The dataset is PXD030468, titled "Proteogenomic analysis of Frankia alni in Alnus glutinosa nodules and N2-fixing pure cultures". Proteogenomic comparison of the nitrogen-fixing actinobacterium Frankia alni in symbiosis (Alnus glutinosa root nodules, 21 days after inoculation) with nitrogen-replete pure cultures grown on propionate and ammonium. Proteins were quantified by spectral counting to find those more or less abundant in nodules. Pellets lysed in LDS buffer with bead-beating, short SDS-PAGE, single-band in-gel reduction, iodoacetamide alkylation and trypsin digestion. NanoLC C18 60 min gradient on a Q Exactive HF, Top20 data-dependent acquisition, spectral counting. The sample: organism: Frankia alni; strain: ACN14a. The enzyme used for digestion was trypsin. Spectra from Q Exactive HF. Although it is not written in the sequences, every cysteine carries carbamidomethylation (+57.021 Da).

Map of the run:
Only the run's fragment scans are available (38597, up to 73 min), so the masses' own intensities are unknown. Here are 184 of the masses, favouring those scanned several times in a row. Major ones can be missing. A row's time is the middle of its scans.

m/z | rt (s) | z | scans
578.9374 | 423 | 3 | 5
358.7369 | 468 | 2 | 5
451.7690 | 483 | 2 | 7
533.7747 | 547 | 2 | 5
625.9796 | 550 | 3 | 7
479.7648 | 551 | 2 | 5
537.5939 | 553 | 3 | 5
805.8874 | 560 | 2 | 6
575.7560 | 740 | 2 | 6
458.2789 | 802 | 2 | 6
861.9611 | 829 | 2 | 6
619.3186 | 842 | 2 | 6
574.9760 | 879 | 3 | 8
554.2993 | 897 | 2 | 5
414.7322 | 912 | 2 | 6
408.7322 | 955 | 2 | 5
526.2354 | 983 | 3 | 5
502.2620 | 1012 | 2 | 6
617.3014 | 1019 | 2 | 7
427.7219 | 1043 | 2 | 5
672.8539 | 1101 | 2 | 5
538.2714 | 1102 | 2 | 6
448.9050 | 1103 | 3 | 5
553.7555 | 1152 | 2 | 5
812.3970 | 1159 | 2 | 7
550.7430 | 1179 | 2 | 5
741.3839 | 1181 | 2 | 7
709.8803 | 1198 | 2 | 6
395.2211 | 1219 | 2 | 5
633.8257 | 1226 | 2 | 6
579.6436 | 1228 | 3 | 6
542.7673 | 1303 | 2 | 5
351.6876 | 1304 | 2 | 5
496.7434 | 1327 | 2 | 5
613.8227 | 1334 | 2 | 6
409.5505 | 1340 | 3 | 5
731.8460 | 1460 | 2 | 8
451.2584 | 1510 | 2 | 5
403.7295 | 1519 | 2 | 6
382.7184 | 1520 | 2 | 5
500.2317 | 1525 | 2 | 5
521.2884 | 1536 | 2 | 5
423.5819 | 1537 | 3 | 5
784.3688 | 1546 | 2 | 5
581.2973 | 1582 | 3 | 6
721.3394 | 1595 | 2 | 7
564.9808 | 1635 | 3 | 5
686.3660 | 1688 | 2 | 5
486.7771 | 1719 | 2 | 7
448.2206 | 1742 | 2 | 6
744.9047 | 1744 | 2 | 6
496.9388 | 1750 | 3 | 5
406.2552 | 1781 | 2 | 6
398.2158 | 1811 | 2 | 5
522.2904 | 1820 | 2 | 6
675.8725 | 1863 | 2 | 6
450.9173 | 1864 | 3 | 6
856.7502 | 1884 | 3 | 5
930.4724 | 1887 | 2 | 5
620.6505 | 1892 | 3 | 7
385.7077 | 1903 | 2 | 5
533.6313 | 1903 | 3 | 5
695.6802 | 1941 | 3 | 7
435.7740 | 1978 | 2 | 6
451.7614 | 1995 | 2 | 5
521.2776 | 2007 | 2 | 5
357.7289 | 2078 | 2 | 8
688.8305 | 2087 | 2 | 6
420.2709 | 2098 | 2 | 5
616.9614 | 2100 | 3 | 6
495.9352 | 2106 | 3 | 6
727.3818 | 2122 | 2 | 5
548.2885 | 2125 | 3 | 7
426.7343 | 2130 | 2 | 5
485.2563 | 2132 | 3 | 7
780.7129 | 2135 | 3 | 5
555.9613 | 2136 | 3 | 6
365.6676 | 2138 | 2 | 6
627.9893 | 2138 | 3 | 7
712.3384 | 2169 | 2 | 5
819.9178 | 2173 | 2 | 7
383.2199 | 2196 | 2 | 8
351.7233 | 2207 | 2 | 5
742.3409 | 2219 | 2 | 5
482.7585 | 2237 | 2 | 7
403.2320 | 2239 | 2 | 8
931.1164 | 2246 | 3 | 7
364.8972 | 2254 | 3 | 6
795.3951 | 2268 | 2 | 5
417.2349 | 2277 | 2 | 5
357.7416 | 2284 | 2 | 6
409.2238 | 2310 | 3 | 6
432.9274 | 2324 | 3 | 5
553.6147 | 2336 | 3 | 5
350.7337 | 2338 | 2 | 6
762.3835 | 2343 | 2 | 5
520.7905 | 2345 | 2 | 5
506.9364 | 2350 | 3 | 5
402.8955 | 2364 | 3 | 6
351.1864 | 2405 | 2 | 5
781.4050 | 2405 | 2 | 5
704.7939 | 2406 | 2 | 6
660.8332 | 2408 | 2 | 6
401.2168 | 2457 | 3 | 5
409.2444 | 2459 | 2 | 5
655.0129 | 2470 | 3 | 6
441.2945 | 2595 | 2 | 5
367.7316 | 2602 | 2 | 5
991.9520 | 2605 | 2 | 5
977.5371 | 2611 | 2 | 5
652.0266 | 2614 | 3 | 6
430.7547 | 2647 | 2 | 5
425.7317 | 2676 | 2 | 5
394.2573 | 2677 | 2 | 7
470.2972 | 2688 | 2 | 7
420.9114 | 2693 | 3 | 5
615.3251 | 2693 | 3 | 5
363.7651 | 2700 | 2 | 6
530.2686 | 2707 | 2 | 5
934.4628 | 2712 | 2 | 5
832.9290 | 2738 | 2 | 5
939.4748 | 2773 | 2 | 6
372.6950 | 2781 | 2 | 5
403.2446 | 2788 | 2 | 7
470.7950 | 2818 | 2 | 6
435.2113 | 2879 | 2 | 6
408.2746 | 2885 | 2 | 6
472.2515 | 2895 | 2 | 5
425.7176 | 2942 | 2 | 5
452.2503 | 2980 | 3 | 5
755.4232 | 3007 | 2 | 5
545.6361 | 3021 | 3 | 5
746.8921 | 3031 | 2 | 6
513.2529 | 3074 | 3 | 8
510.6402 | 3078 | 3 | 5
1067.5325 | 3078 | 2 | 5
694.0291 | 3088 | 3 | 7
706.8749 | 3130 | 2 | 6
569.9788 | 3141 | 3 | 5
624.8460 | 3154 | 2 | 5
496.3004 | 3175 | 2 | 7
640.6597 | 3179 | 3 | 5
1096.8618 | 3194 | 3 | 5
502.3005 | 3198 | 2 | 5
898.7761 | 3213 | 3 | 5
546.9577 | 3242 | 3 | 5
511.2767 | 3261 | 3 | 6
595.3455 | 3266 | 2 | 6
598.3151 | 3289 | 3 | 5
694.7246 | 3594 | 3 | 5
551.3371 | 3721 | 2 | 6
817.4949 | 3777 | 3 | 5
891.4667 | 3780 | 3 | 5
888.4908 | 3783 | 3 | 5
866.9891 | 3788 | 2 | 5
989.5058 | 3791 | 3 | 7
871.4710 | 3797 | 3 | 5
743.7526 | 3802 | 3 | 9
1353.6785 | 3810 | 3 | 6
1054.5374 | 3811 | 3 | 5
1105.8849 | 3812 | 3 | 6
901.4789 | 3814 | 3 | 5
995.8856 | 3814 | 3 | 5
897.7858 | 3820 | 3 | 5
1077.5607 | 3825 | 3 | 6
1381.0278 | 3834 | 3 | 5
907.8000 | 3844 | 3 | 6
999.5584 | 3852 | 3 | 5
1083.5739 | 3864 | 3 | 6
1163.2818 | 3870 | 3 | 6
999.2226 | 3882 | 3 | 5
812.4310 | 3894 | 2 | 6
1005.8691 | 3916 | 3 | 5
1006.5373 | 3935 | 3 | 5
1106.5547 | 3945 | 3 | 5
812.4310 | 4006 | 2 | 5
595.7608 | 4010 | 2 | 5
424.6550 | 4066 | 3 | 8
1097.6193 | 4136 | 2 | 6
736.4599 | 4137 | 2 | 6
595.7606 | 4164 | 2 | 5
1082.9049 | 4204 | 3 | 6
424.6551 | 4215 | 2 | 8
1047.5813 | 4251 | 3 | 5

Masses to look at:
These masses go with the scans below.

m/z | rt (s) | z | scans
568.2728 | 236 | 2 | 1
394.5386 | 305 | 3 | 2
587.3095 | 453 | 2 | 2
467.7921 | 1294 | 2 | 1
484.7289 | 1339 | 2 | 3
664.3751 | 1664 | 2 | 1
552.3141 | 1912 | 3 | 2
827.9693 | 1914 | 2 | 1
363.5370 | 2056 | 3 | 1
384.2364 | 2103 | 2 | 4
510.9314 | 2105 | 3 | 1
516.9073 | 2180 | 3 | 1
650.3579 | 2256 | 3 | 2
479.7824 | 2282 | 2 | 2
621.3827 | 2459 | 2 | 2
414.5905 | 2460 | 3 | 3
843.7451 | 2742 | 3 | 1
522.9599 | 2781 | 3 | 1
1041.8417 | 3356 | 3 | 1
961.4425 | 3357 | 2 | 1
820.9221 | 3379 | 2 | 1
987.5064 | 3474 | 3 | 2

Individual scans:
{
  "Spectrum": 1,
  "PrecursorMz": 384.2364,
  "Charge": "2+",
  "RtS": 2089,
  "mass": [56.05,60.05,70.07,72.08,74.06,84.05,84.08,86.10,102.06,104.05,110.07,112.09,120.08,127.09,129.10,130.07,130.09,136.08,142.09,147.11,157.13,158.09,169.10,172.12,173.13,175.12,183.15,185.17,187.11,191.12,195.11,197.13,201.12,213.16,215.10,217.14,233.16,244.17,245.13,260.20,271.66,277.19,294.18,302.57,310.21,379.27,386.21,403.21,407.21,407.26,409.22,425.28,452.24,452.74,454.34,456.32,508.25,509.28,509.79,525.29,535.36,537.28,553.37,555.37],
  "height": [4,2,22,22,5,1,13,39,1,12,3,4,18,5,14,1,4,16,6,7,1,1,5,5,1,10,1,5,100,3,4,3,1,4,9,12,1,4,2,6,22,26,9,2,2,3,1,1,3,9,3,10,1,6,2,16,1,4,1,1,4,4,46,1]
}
Annotation: none made
Suggested sequence: not identified

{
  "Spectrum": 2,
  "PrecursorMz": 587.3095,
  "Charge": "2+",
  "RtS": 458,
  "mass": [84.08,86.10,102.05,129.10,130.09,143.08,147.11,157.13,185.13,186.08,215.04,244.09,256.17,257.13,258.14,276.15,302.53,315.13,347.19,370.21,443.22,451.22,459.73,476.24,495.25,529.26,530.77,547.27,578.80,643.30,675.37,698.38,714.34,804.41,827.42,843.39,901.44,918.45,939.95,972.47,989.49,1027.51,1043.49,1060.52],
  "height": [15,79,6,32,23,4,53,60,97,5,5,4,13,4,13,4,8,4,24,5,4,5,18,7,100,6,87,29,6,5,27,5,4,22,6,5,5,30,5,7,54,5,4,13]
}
Annotation: 147.11 = y1; 276.15 = y2; 347.19 = y3; 476.24 = y4; 547.27 = y5; 804.41 = y7; 918.45 = y8; 459.73 = y8++; 989.49 = y9; 495.25 = y9++; 1060.52 = y10; 530.77 = y10++; 185.13 = b2; 256.17 = b3; 370.21 = b4; 698.38 = b7; 827.42 = b8; 1027.51 = b10; 129.10 = y1-H2O; 130.09 = y1-NH3; 258.14 = y2-H2O; 529.26 = y5-H2O; 901.44 = y8-NH3; 451.22 = y8-NH3++; 972.47 = y9-NH3; 1043.49 = y10-NH3; 157.13 = a2; 578.80 = prec-NH3++; 143.08 = int AA; 244.09 = int NE; 257.13 = int AAN; 315.13 = int ANE; 84.08 = Imm-K-NH3; 86.10 = Imm-L/I; 102.05 = Imm-E
Suggested sequence: LAANEKAEAEK
Posterior probability: 99%

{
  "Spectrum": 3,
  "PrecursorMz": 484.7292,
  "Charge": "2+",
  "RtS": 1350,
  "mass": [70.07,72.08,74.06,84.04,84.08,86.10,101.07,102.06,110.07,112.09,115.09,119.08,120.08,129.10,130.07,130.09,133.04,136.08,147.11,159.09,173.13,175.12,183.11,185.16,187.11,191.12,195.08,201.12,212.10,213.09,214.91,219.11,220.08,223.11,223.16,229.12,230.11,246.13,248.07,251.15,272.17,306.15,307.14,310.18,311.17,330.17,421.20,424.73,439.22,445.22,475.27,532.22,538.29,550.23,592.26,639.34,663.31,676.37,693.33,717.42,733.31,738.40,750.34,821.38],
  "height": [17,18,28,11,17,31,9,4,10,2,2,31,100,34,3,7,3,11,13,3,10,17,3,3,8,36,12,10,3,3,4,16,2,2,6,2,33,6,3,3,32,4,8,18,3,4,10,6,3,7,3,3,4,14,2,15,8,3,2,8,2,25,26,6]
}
Annotation: 147.11 = y1; 307.14 = y2; 550.23 = y4; 663.31 = y5; 750.34 = y6; 821.38 = y7; 219.11 = b2; 306.15 = b3; 129.10 = y1-H2O; 130.09 = y1-NH3; 532.22 = y4-H2O; 191.12 = a2; 330.17 = int SIE; 84.04 = Imm-E-H2O; 84.08 = Imm-K-NH3; 86.10 = Imm-L/I; 102.06 = Imm-E; 120.08 = Imm-F; 133.04 = Imm-C(cam)
Suggested sequence: FASIENCK
Posterior probability: 99%

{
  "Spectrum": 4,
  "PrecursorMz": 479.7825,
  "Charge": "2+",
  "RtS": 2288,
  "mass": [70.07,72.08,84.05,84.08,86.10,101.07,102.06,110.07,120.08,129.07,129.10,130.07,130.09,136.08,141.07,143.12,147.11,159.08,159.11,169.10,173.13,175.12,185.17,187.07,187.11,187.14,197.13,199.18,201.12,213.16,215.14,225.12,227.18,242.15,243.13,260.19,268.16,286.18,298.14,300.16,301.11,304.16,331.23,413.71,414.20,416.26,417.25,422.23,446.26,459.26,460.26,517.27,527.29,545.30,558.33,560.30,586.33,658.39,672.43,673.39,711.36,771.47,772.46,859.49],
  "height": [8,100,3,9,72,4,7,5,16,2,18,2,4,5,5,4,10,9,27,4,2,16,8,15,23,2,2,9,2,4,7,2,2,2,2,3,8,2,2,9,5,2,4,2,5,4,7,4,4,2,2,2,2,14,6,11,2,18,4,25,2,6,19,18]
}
Annotation: 147.11 = y1; 260.19 = y2; 331.23 = y3; 446.26 = y4; 560.30 = y5; 673.39 = y6; 772.46 = y7; 859.49 = y8; 187.11 = b2; 286.18 = b3; 129.10 = y1-H2O; 130.09 = y1-NH3; 169.10 = b2-H2O; 268.16 = b3-H2O; 159.11 = a2; 159.08 = int DA-CO; 185.17 = int VL-CO; 187.07 = int DA; 213.16 = int VL; 300.16 = int DAL; 301.11 = int NDA; 414.20 = int LNDA; 72.08 = Imm-V; 84.08 = Imm-K-NH3; 86.10 = Imm-L/I
Suggested sequence: VSVLNDALK
Posterior probability: 99%

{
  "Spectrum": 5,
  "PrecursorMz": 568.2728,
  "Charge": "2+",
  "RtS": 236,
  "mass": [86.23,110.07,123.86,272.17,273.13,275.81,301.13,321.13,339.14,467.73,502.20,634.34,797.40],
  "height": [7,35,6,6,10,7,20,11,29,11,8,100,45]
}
Annotation: 272.17 = y2; 634.34 = y5; 797.40 = y6; 467.73 = y7++; 339.14 = b3; 502.20 = b4; 321.13 = b3-H2O; 273.13 = int HY-CO; 301.13 = int HY; 110.07 = Imm-H
Suggested sequence: NSHYPQHPR
Posterior probability: 99%

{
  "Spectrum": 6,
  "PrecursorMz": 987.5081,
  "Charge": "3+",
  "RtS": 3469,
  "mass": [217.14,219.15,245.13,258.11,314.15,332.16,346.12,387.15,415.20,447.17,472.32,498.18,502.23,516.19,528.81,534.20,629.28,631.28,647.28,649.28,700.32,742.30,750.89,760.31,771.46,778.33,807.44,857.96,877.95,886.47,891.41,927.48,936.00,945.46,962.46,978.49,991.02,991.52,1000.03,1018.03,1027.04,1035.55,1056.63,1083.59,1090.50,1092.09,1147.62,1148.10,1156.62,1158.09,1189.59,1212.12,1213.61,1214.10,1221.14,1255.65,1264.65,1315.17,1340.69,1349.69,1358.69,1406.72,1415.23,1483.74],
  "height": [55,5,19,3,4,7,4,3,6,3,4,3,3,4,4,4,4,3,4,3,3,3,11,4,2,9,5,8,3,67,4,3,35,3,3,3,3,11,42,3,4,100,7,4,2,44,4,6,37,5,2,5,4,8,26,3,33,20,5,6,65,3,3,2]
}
Annotation: 1056.63 = y9; 528.81 = y9++; 750.89 = y14++; 807.44 = y15++; 857.96 = y16++; 886.47 = y17++; 936.00 = y18++; 1000.03 = y19++; 1035.55 = y20++; 1092.09 = y21++; 1156.62 = y22++; 1221.14 = y23++; 1264.65 = y24++; 1315.17 = y25++; 1358.69 = y26++; 1415.23 = y27++; 245.13 = b2; 332.16 = b3; 649.28 = b6; 778.33 = b7; 891.41 = b8; 962.46 = b9; 1090.50 = b10; 1189.59 = b11; 1483.74 = y14-NH3; 877.95 = y17-NH3++; 927.48 = y18-NH3++; 991.02 = y19-H2O++; 991.52 = y19-NH3++; 1027.04 = y20-NH3++; 1083.59 = y21-NH3++; 1147.62 = y22-H2O++; 1148.10 = y22-NH3++; 1212.12 = y23-H2O++; 1255.65 = y24-H2O++; 1349.69 = y26-H2O++; 1406.72 = y27-NH3++; 314.15 = b3-H2O; 415.20 = b4-H2O; 502.23 = b5-H2O; 631.28 = b6-H2O; 760.31 = b7-H2O; 217.14 = a2; 346.12 = int SEE; 447.17 = int TSEE
Suggested sequence: MISTSEEIAQVGTISANGDRE(me)IGE(me)LIAK
Posterior probability: 30%
Competing matches: MISTSEEIAQVGTISANGDR(me)E(me)IGELIAK - 20%; MISTSEEIAQVGTISANGDR(me)EIGE(me)LIAK - 20%; none of these - 30%
The peaks do not settle the modification site.

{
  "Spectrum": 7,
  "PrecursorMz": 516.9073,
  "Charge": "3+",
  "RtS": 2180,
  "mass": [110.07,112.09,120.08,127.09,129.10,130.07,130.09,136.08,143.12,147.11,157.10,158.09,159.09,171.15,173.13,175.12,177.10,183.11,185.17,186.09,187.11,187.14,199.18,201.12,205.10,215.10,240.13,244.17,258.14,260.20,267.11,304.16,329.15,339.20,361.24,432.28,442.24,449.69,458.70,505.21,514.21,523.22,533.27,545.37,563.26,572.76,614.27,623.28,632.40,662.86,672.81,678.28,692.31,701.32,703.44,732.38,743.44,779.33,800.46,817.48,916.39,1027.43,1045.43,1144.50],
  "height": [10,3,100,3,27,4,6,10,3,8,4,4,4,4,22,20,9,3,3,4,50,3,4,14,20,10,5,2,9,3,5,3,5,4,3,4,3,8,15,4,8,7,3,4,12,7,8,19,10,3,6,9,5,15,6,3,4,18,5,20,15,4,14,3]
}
Annotation: none made
Suggested sequence: unassigned

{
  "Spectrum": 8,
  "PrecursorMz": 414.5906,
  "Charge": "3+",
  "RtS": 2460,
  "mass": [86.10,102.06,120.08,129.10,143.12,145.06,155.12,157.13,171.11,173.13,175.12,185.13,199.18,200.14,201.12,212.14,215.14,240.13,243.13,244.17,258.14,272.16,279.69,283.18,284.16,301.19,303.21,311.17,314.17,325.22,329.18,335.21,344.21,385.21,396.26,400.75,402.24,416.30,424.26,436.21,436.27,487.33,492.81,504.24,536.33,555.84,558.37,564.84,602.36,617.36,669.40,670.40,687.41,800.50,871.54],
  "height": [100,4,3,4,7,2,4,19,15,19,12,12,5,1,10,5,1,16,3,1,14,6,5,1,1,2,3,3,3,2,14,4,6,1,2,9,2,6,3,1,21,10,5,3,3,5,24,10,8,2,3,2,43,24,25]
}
Annotation: 175.12 = y1; 303.21 = y2; 416.30 = y3; 487.33 = y4; 244.17 = y4++; 558.37 = y5; 279.69 = y5++; 687.41 = y6; 344.21 = y6++; 800.50 = y7; 400.75 = y7++; 871.54 = y8; 436.27 = y8++; 492.81 = y9++; 536.33 = y10++; 564.84 = y11++; 171.11 = b2; 258.14 = b3; 200.14 = y3-NH3++; 669.40 = y6-H2O; 335.21 = y6-H2O++; 555.84 = y11-H2O++; 240.13 = b3-H2O; 424.26 = b5-H2O; 143.12 = a2; 145.06 = int GS; 157.13 = int IA-CO; 173.13 = int SI-CO; 185.13 = int IA; 201.12 = int SI; 215.14 = int IE-CO; 243.13 = int IE; 272.16 = int SIA; 314.17 = int AIE; 329.18 = int GSIA; 385.21 = int AIEA; 86.10 = Imm-L/I; 102.06 = Imm-E
Suggested sequence: LGSIAIEAALKR
Posterior probability: 99%

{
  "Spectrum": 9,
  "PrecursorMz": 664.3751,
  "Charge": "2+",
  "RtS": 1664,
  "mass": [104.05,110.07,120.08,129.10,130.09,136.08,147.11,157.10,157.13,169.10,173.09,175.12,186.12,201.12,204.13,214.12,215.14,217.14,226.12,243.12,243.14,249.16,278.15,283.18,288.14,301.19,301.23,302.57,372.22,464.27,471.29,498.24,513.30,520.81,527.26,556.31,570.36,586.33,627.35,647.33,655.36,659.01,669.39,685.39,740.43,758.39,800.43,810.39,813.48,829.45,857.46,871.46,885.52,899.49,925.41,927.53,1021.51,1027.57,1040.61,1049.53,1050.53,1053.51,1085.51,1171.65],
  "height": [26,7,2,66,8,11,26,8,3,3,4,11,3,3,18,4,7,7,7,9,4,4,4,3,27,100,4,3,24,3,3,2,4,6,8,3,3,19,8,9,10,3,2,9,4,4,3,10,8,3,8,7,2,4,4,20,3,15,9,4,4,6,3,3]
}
Annotation: 147.11 = y1; 204.13 = y2; 301.19 = y3; 372.22 = y4; 471.29 = y5; 570.36 = y6; 685.39 = y7; 813.48 = y8; 927.53 = y9; 464.27 = y9++; 1040.61 = y10; 520.81 = y10++; 1171.65 = y11; 586.33 = y11++; 157.10 = b2; 288.14 = b3; 758.39 = b7; 857.46 = b8; 1027.57 = b10; 130.09 = y1-NH3; 186.12 = y2-H2O; 283.18 = y3-H2O; 627.35 = y12-NH3++; 498.24 = b5-NH3; 129.10 = a2; 169.10 = int AP; 226.12 = int APG; 104.05 = Imm-M
Suggested sequence: GVMINKDVVAPGK
Posterior probability: 99%

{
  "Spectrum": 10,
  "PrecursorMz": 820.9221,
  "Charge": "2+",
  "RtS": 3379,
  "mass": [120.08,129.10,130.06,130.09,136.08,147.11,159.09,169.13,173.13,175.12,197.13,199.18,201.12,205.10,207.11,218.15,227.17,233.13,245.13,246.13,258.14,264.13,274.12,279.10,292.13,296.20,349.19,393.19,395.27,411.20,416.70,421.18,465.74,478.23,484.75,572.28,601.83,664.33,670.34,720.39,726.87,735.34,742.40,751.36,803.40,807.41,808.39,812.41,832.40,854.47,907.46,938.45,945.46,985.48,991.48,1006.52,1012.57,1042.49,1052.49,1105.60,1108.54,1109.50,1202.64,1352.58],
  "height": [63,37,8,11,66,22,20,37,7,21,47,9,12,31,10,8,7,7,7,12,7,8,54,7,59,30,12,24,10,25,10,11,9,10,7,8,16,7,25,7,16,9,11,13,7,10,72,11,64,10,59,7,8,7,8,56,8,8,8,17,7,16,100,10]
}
Annotation: 147.11 = y1; 218.15 = y2; 349.19 = y3; 478.23 = y4; 664.33 = y6; 751.36 = y7; 808.39 = y8; 907.46 = y9; 1006.52 = y10; 1105.60 = y11; 1202.64 = y12; 601.83 = y12++; 205.10 = b2; 292.13 = b3; 129.10 = y1-H2O; 130.09 = y1-NH3; 201.12 = y2-NH3; 274.12 = b3-H2O; 421.18 = b4-H2O; 264.13 = a3; 812.41 = prec-NH3++; 169.13 = int PV-CO; 197.13 = int PV; 296.20 = int PVV; 395.27 = int PVVV; 120.08 = Imm-F
Suggested sequence: FGSFPVVVGSSVEMAK
Posterior probability: 99%

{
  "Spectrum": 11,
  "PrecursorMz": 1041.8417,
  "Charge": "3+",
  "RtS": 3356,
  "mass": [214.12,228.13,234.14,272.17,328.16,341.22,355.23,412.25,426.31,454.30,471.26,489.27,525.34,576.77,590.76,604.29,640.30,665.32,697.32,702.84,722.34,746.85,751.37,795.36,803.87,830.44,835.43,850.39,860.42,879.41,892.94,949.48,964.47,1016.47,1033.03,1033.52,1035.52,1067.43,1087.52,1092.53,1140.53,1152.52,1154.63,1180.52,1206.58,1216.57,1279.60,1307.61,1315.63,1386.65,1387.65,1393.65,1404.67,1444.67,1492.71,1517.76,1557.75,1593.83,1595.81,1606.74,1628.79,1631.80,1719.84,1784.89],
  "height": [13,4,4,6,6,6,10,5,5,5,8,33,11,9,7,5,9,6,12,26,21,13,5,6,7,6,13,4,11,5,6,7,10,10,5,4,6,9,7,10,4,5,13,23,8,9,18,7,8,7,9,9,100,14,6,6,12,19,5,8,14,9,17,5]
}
Annotation: 665.32 = y7; 722.34 = y8; 835.43 = y9; 964.47 = y10; 1035.52 = y11; 1092.53 = y12; 1206.58 = y13; 1307.61 = y14; 1404.67 = y15; 702.84 = y15++; 1517.76 = y16; 1631.80 = y17; 850.39 = b8; 1067.43 = b10; 1180.52 = b11; 590.76 = b11++; 1279.60 = b12; 640.30 = b12++; 1393.65 = b13; 697.32 = b13++; 1492.71 = b14; 746.85 = b14++; 1606.74 = b15; 803.87 = b15++; 1719.84 = b16; 860.42 = b16++; 1016.47 = b19++; 1386.65 = y15-H2O; 1387.65 = y15-NH3; 795.36 = b15-NH3++; 272.17 = a2; 1152.52 = a11; 214.12 = int VN; 228.13 = int NI; 328.16 = int NVN
Suggested sequence: WIGPHGSDCGIVNVNIPTNGAEIGGAFGGEK
Posterior probability: 98%

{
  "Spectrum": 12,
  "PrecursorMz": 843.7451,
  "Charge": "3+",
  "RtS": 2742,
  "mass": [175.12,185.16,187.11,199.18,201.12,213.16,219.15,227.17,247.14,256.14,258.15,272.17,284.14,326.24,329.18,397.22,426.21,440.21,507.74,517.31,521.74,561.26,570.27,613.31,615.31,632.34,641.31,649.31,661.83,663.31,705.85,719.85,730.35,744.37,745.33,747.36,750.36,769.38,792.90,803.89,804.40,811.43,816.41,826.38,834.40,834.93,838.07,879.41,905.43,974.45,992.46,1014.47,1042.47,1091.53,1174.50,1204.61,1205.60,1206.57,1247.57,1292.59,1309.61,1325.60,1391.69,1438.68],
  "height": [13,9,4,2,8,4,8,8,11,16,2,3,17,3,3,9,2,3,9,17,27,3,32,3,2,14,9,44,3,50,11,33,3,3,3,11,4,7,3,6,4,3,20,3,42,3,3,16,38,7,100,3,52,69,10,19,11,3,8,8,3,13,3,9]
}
Annotation: 175.12 = y1; 517.31 = y4; 632.34 = y5; 747.36 = y6; 834.40 = y7; 905.43 = y8; 992.46 = y9; 1091.53 = y10; 1204.61 = y11; 744.37 = y13++; 201.12 = b2; 329.18 = b3; 613.31 = b5; 750.36 = b6; 879.41 = b7; 440.21 = b7++; 1042.47 = b8; 521.74 = b8++; 570.27 = b9++; 1325.60 = b10; 663.31 = b10++; 1438.68 = b11; 719.85 = b11++; 769.38 = b12++; 615.31 = y5-NH3; 974.45 = y9-H2O; 561.26 = b9-H2O++; 803.89 = b13-H2O++; 1014.47 = a8; 838.07 = prec-NH3+++; 185.16 = int IV-CO; 187.11 = int VS; 213.16 = int IV; 256.14 = int PW-CO; 258.15 = int VSA; 284.14 = int PW; 397.22 = int PWI
Suggested sequence: TVQFHHEYPWIVSASDDQTIR
Posterior probability: 99%

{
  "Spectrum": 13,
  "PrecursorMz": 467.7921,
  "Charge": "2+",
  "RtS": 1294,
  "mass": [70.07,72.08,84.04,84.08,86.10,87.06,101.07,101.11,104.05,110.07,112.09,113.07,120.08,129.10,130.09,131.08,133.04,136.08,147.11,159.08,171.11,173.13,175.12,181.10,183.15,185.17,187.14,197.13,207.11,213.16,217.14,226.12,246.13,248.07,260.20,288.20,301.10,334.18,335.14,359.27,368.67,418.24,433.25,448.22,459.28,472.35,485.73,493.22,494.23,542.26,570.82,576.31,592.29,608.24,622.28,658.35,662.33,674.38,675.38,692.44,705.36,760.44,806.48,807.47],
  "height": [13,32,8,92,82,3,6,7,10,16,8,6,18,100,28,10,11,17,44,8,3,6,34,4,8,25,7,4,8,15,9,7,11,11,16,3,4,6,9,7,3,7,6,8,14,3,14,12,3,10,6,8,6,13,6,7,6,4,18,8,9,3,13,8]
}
Annotation: 147.11 = y1; 260.20 = y2; 359.27 = y3; 472.35 = y4; 692.44 = y6; 806.48 = y7; 576.31 = b5; 675.38 = b6; 129.10 = y1-H2O; 130.09 = y1-NH3; 226.12 = b2-NH3; 658.35 = b6-NH3; 101.11 = a1; 459.28 = prec-NH3++; 334.18 = int GYI; 335.14 = int NGY; 433.25 = int GYIV; 448.22 = int NGYI; 72.08 = Imm-V; 84.08 = Imm-K-NH3; 86.10 = Imm-L/I; 87.06 = Imm-N; 136.08 = Imm-Y
Suggested sequence: KNGYIVIK
Posterior probability: 85%
Competing matches: none of these - 15%

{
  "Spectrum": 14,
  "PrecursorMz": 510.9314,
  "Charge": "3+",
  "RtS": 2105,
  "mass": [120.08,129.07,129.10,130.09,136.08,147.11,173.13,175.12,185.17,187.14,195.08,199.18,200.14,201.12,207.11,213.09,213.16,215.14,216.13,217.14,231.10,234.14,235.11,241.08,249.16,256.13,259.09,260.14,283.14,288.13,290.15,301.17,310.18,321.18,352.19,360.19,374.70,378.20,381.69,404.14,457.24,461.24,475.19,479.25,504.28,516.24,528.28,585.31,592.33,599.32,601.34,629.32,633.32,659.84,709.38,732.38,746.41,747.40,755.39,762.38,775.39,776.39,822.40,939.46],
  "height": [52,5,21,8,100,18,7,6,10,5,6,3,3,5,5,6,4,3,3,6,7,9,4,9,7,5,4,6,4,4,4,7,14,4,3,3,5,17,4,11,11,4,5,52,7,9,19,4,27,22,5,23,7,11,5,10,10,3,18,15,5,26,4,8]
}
Annotation: none made
Suggested sequence: unidentified

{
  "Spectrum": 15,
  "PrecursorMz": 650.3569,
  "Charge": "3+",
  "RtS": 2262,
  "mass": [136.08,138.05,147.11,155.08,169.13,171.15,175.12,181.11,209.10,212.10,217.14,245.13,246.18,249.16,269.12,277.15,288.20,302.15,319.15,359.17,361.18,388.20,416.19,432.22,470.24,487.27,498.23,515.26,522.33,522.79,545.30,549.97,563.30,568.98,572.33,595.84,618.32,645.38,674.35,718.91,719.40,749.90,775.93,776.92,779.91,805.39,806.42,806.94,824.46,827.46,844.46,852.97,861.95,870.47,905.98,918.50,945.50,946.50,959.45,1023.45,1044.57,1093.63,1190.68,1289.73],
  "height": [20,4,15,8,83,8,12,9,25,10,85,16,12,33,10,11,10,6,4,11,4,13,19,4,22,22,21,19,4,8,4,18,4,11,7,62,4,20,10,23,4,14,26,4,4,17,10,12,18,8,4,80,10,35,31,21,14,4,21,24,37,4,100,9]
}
Annotation: 147.11 = y1; 246.18 = y2; 522.33 = y4; 1093.63 = y9; 1190.68 = y10; 595.84 = y10++; 1289.73 = y11; 645.38 = y11++; 718.91 = y12++; 775.93 = y13++; 824.46 = y14++; 549.97 = y14+++; 852.97 = y15++; 568.98 = y15+++; 918.50 = y16++; 245.13 = b2; 302.15 = b3; 217.14 = a2; 155.08 = int GP; 212.10 = int PN; 249.16 = int LY-CO; 269.12 = int GPN; 277.15 = int LY; 359.17 = int PNF; 361.18 = int NFV; 416.19 = int GPNF; 136.08 = Imm-Y
Suggested sequence: IMGPNFVPGEKKD(me)LYVK
Posterior probability: 45%
Competing matches: IMGPNFVPGE(me)KKDLYVK - 20%; IMGPNFVPGEKK(me)DLYVK - 10%; IMGPNFVPGEK(me)KDLYVK - 10%
The peaks do not settle the modification site.

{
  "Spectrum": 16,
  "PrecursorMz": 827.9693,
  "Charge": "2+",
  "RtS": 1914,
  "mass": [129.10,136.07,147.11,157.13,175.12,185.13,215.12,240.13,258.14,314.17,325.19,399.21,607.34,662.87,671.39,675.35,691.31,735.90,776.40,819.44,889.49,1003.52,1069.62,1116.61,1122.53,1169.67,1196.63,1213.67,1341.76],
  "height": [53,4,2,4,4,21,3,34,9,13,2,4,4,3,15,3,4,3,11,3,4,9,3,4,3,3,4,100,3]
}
Annotation: 175.12 = y1; 399.21 = y3; 675.35 = y5; 776.40 = y6; 889.49 = y7; 1003.52 = y8; 1116.61 = y9; 1213.67 = y10; 607.34 = y10++; 1341.76 = y11; 671.39 = y11++; 735.90 = y12++; 185.13 = b2; 314.17 = b3; 1196.63 = y10-NH3; 662.87 = y11-NH3++; 157.13 = a2; 819.44 = prec-NH3++; 240.13 = int EK-H2O; 258.14 = int EK; 136.07 = Imm-Y
Suggested sequence: IAEKPLNLTYIHSR
Posterior probability: 99%

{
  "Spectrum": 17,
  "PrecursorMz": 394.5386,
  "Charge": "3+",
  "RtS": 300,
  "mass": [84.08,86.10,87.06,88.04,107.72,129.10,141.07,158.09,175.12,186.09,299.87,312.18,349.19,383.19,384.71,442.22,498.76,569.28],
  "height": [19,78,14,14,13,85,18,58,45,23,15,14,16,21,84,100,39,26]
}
Annotation: 175.12 = y1; 312.18 = y2; 569.28 = y4; 349.19 = y5++; 384.71 = y6++; 442.22 = y7++; 498.76 = y8++; 186.09 = b2; 87.06 = a1; 158.09 = a2; 84.08 = Imm-K-NH3; 86.10 = Imm-L/I; 88.04 = Imm-D
Suggested sequence: NALDAKEQHR
Posterior probability: 99%

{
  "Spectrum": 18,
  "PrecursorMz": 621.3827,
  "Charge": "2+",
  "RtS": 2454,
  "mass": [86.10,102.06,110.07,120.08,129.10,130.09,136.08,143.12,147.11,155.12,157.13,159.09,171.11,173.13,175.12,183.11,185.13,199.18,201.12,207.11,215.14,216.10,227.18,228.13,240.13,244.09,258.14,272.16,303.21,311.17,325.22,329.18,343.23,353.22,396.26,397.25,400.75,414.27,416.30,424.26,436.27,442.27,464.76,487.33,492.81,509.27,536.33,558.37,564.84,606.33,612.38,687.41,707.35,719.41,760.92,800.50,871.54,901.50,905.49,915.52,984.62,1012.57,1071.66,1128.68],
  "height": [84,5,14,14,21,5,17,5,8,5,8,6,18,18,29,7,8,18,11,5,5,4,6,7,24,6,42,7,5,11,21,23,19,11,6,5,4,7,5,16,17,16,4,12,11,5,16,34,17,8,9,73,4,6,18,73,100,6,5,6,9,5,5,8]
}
Same neutral mass as scan 8, in a different charge state and at about the same time. Shared peaks include that scan's y6, y7, y7++, y8, y8++, y9++, y10++ and y11++.
Annotation: 175.12 = y1; 303.21 = y2; 416.30 = y3; 487.33 = y4; 558.37 = y5; 687.41 = y6; 800.50 = y7; 400.75 = y7++; 871.54 = y8; 436.27 = y8++; 984.62 = y9; 492.81 = y9++; 1071.66 = y10; 536.33 = y10++; 1128.68 = y11; 564.84 = y11++; 171.11 = b2; 258.14 = b3; 442.27 = b5; 240.13 = b3-H2O; 353.22 = b4-H2O; 424.26 = b5-H2O; 143.12 = a2; 414.27 = a5; 612.38 = prec-H2O++; 157.13 = int IA-CO; 173.13 = int SI-CO; 183.11 = int SI-H2O; 185.13 = int IA; 201.12 = int SI; 272.16 = int SIA; 329.18 = int GSIA; 86.10 = Imm-L/I; 102.06 = Imm-E
Suggested sequence: LGSIAIEAALKR
Posterior probability: 99%

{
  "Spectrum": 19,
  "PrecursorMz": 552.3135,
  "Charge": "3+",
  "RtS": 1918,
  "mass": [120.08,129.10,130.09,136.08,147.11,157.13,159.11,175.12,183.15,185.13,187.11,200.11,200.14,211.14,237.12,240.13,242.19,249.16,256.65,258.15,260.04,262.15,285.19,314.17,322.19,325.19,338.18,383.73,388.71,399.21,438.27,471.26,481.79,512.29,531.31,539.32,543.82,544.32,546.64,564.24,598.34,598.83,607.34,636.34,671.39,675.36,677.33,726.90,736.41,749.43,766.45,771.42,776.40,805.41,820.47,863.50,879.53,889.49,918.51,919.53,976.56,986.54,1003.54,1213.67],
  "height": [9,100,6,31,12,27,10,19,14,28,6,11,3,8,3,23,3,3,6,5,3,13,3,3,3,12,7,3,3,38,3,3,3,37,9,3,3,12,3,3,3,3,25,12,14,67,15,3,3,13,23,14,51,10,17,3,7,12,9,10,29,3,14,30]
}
Same neutral mass as scan 16, in a different charge state and at about the same time. Shared peaks include that scan's y3, y5, y6, y7, y8, y10, y10++ and y11++.
Annotation: 175.12 = y1; 262.15 = y2; 399.21 = y3; 200.11 = y3++; 512.29 = y4; 256.65 = y4++; 675.36 = y5; 338.18 = y5++; 776.40 = y6; 388.71 = y6++; 889.49 = y7; 1003.54 = y8; 1213.67 = y10; 607.34 = y10++; 671.39 = y11++; 771.42 = y13++; 185.13 = b2; 314.17 = b3; 539.32 = b5; 766.45 = b7; 383.73 = b7++; 879.53 = b8; 598.34 = y10-H2O++; 598.83 = y10-NH3++; 726.90 = y12-H2O++; 481.79 = b9-H2O++; 157.13 = a2; 546.64 = prec-NH3+++; 183.15 = int PL-CO; 211.14 = int PL; 240.13 = int EK-H2O; 258.15 = int EK; 325.19 = int PLN; 438.27 = int PLNL; 136.08 = Imm-Y
Suggested sequence: IAEKPLNLTYIHSR
Posterior probability: 99%
Apparently also in the isolation window: KGVAINFVTR, charge 2, m/z 552.83; its peaks: 285.19 = b3; 749.43 = y6; 820.47 = y7; 919.53 = y8; 976.56 = y9

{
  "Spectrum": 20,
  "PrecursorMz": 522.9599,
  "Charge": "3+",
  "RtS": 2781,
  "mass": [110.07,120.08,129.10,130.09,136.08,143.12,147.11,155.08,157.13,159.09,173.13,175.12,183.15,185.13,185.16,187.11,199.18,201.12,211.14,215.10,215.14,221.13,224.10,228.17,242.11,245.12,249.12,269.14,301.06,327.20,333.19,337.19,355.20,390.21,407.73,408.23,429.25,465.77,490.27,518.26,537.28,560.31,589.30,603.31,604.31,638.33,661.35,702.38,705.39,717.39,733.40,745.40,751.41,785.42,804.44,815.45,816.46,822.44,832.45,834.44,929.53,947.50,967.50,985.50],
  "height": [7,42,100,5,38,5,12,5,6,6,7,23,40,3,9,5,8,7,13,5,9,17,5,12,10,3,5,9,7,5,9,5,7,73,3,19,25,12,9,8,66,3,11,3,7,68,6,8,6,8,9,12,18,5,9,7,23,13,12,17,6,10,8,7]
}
Annotation: 175.12 = y1; 333.19 = y3; 390.21 = y4; 537.28 = y5; 269.14 = y5++; 638.33 = y6; 751.41 = y7; 822.44 = y8; 985.50 = y9; 228.17 = b2; 816.46 = b8; 245.12 = y2-NH3; 733.40 = y7-H2O; 804.44 = y8-H2O; 967.50 = y9-H2O; 661.35 = y13-H2O++; 211.14 = b2-NH3; 155.08 = int PG; 157.13 = int AL-CO; 173.13 = int SL-CO; 185.13 = int AL; 201.12 = int SL; 215.14 = int LT; 221.13 = int TF-CO; 224.10 = int PGS-H2O; 242.11 = int PGS; 249.12 = int TF; 355.20 = int PGSL; 518.26 = int PGSLY; 589.30 = int PGSLYA; 120.08 = Imm-F; 136.08 = Imm-Y
Suggested sequence: VKPGSLYALTFGASR
Posterior probability: 99%

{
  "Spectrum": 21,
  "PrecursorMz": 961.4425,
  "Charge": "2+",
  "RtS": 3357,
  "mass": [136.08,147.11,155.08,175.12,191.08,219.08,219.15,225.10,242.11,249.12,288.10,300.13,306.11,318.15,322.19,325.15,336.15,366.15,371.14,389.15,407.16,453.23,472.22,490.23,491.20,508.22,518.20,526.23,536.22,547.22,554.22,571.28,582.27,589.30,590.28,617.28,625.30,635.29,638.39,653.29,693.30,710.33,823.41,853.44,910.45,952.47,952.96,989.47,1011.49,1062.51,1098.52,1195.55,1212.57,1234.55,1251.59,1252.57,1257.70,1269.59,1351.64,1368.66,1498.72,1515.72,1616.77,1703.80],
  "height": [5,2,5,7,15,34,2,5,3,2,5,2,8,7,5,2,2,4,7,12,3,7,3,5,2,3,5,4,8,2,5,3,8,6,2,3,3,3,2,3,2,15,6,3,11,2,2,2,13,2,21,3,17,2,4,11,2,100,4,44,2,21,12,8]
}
Annotation: 175.12 = y1; 322.19 = y2; 453.23 = y3; 582.27 = y4; 823.41 = y6; 910.45 = y7; 1011.49 = y8; 1098.52 = y9; 1269.59 = y11; 1368.66 = y12; 1515.72 = y13; 1616.77 = y14; 1703.80 = y15; 219.08 = b2; 306.11 = b3; 407.16 = b4; 554.22 = b5; 653.29 = b6; 1212.57 = b12; 693.30 = y5-NH3; 1251.59 = y11-H2O; 1252.57 = y11-NH3; 1351.64 = y12-NH3; 155.08 = b2-CH4SO; 242.11 = b3-CH4SO; 288.10 = b3-H2O; 389.15 = b4-H2O; 490.23 = b5-CH4SO; 536.22 = b5-H2O; 589.30 = b6-CH4SO; 191.08 = a2; 526.23 = a5; 625.30 = a6; 249.12 = int TF; 318.15 = int STF-H2O; 336.15 = int STF
Suggested sequence: M(ox)ASTFVGNSTSIQEMFR
Posterior probability: 99%

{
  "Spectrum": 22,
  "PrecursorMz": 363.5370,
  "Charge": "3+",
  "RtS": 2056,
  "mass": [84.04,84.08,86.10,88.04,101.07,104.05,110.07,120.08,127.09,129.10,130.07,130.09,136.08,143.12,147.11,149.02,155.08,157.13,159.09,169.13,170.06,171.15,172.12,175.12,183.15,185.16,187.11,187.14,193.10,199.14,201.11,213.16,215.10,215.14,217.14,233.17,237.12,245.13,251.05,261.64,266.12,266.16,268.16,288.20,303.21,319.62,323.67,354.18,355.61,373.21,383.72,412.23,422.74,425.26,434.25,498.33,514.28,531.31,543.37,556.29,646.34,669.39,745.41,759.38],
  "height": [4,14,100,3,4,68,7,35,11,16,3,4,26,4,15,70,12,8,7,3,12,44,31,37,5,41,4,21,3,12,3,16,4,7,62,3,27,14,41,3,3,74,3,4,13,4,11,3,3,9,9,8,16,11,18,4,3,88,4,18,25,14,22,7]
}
Annotation: 175.12 = y1; 303.21 = y2; 434.25 = y3; 531.31 = y4; 266.16 = y4++; 646.34 = y5; 323.67 = y5++; 745.41 = y6; 373.21 = y6++; 422.74 = y7++; 245.13 = b2; 514.28 = y4-NH3; 425.26 = b4-H2O; 217.14 = a2; 171.15 = int VV-CO; 185.16 = int LV-CO; 187.11 = int VD-CO; 199.14 = int VV; 213.16 = int LV; 215.10 = int VD; 84.08 = Imm-K-NH3; 86.10 = Imm-L/I; 88.04 = Imm-D; 104.05 = Imm-M
Suggested sequence: MLVVDPMKR
Posterior probability: 99%

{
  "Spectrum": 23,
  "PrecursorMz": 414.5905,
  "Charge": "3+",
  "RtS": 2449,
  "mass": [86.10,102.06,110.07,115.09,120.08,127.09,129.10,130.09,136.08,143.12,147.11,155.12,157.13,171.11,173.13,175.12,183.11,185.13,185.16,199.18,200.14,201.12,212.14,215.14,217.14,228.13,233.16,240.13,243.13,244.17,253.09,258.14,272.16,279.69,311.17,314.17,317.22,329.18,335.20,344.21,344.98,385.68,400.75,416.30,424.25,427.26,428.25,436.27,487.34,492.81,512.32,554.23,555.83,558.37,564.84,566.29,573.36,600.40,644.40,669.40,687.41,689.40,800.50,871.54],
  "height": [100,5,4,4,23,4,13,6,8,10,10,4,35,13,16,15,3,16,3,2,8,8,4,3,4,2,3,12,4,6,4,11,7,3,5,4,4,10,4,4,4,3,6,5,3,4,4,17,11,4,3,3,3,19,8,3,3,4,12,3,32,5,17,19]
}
The same precursor as scan 8 and at about the same time. Shared peaks include that scan's y6, y6++, y7, y7++, y8, y8++, y9++ and y11++.
Annotation: 175.12 = y1; 416.30 = y3; 487.34 = y4; 558.37 = y5; 279.69 = y5++; 687.41 = y6; 344.21 = y6++; 800.50 = y7; 400.75 = y7++; 871.54 = y8; 436.27 = y8++; 492.81 = y9++; 564.84 = y11++; 171.11 = b2; 258.14 = b3; 200.14 = y3-NH3++; 669.40 = y6-H2O; 335.20 = y6-H2O++; 427.26 = y8-H2O++; 555.83 = y11-H2O++; 240.13 = b3-H2O; 424.25 = b5-H2O; 143.12 = a2; 157.13 = int IA-CO; 173.13 = int SI-CO; 183.11 = int SI-H2O; 185.13 = int IA; 201.12 = int SI; 215.14 = int IE-CO; 243.13 = int IE; 272.16 = int SIA; 314.17 = int AIE; 329.18 = int GSIA; 86.10 = Imm-L/I; 102.06 = Imm-E
Suggested sequence: LGSIAIEAALKR
Posterior probability: 99%

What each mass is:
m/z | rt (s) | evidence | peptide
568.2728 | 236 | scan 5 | NSHYPQHPR
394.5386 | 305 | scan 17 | NALDAKEQHR
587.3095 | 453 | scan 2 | LAANEKAEAEK
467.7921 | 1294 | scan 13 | KNGYIVIK
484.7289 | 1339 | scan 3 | FASIENCK
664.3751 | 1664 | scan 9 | GVMINKDVVAPGK
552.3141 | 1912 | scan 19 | IAEKPLNLTYIHSR
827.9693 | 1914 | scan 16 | IAEKPLNLTYIHSR
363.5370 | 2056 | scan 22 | MLVVDPMKR
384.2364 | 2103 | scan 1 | unlabelled
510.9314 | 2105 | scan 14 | unlabelled
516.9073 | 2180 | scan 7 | unlabelled
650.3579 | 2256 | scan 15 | IMGPNFVPGEKKD(me)LYVK (site uncertain)
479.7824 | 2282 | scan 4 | VSVLNDALK
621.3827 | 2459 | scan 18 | LGSIAIEAALKR
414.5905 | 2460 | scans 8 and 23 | LGSIAIEAALKR
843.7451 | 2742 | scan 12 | TVQFHHEYPWIVSASDDQTIR
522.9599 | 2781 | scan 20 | VKPGSLYALTFGASR
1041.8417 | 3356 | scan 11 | WIGPHGSDCGIVNVNIPTNGAEIGGAFGGEK
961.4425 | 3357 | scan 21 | M(ox)ASTFVGNSTSIQEMFR
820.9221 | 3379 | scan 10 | FGSFPVVVGSSVEMAK
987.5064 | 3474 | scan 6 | MISTSEEIAQVGTISANGDRE(me)IGE(me)LIAK (only a guess)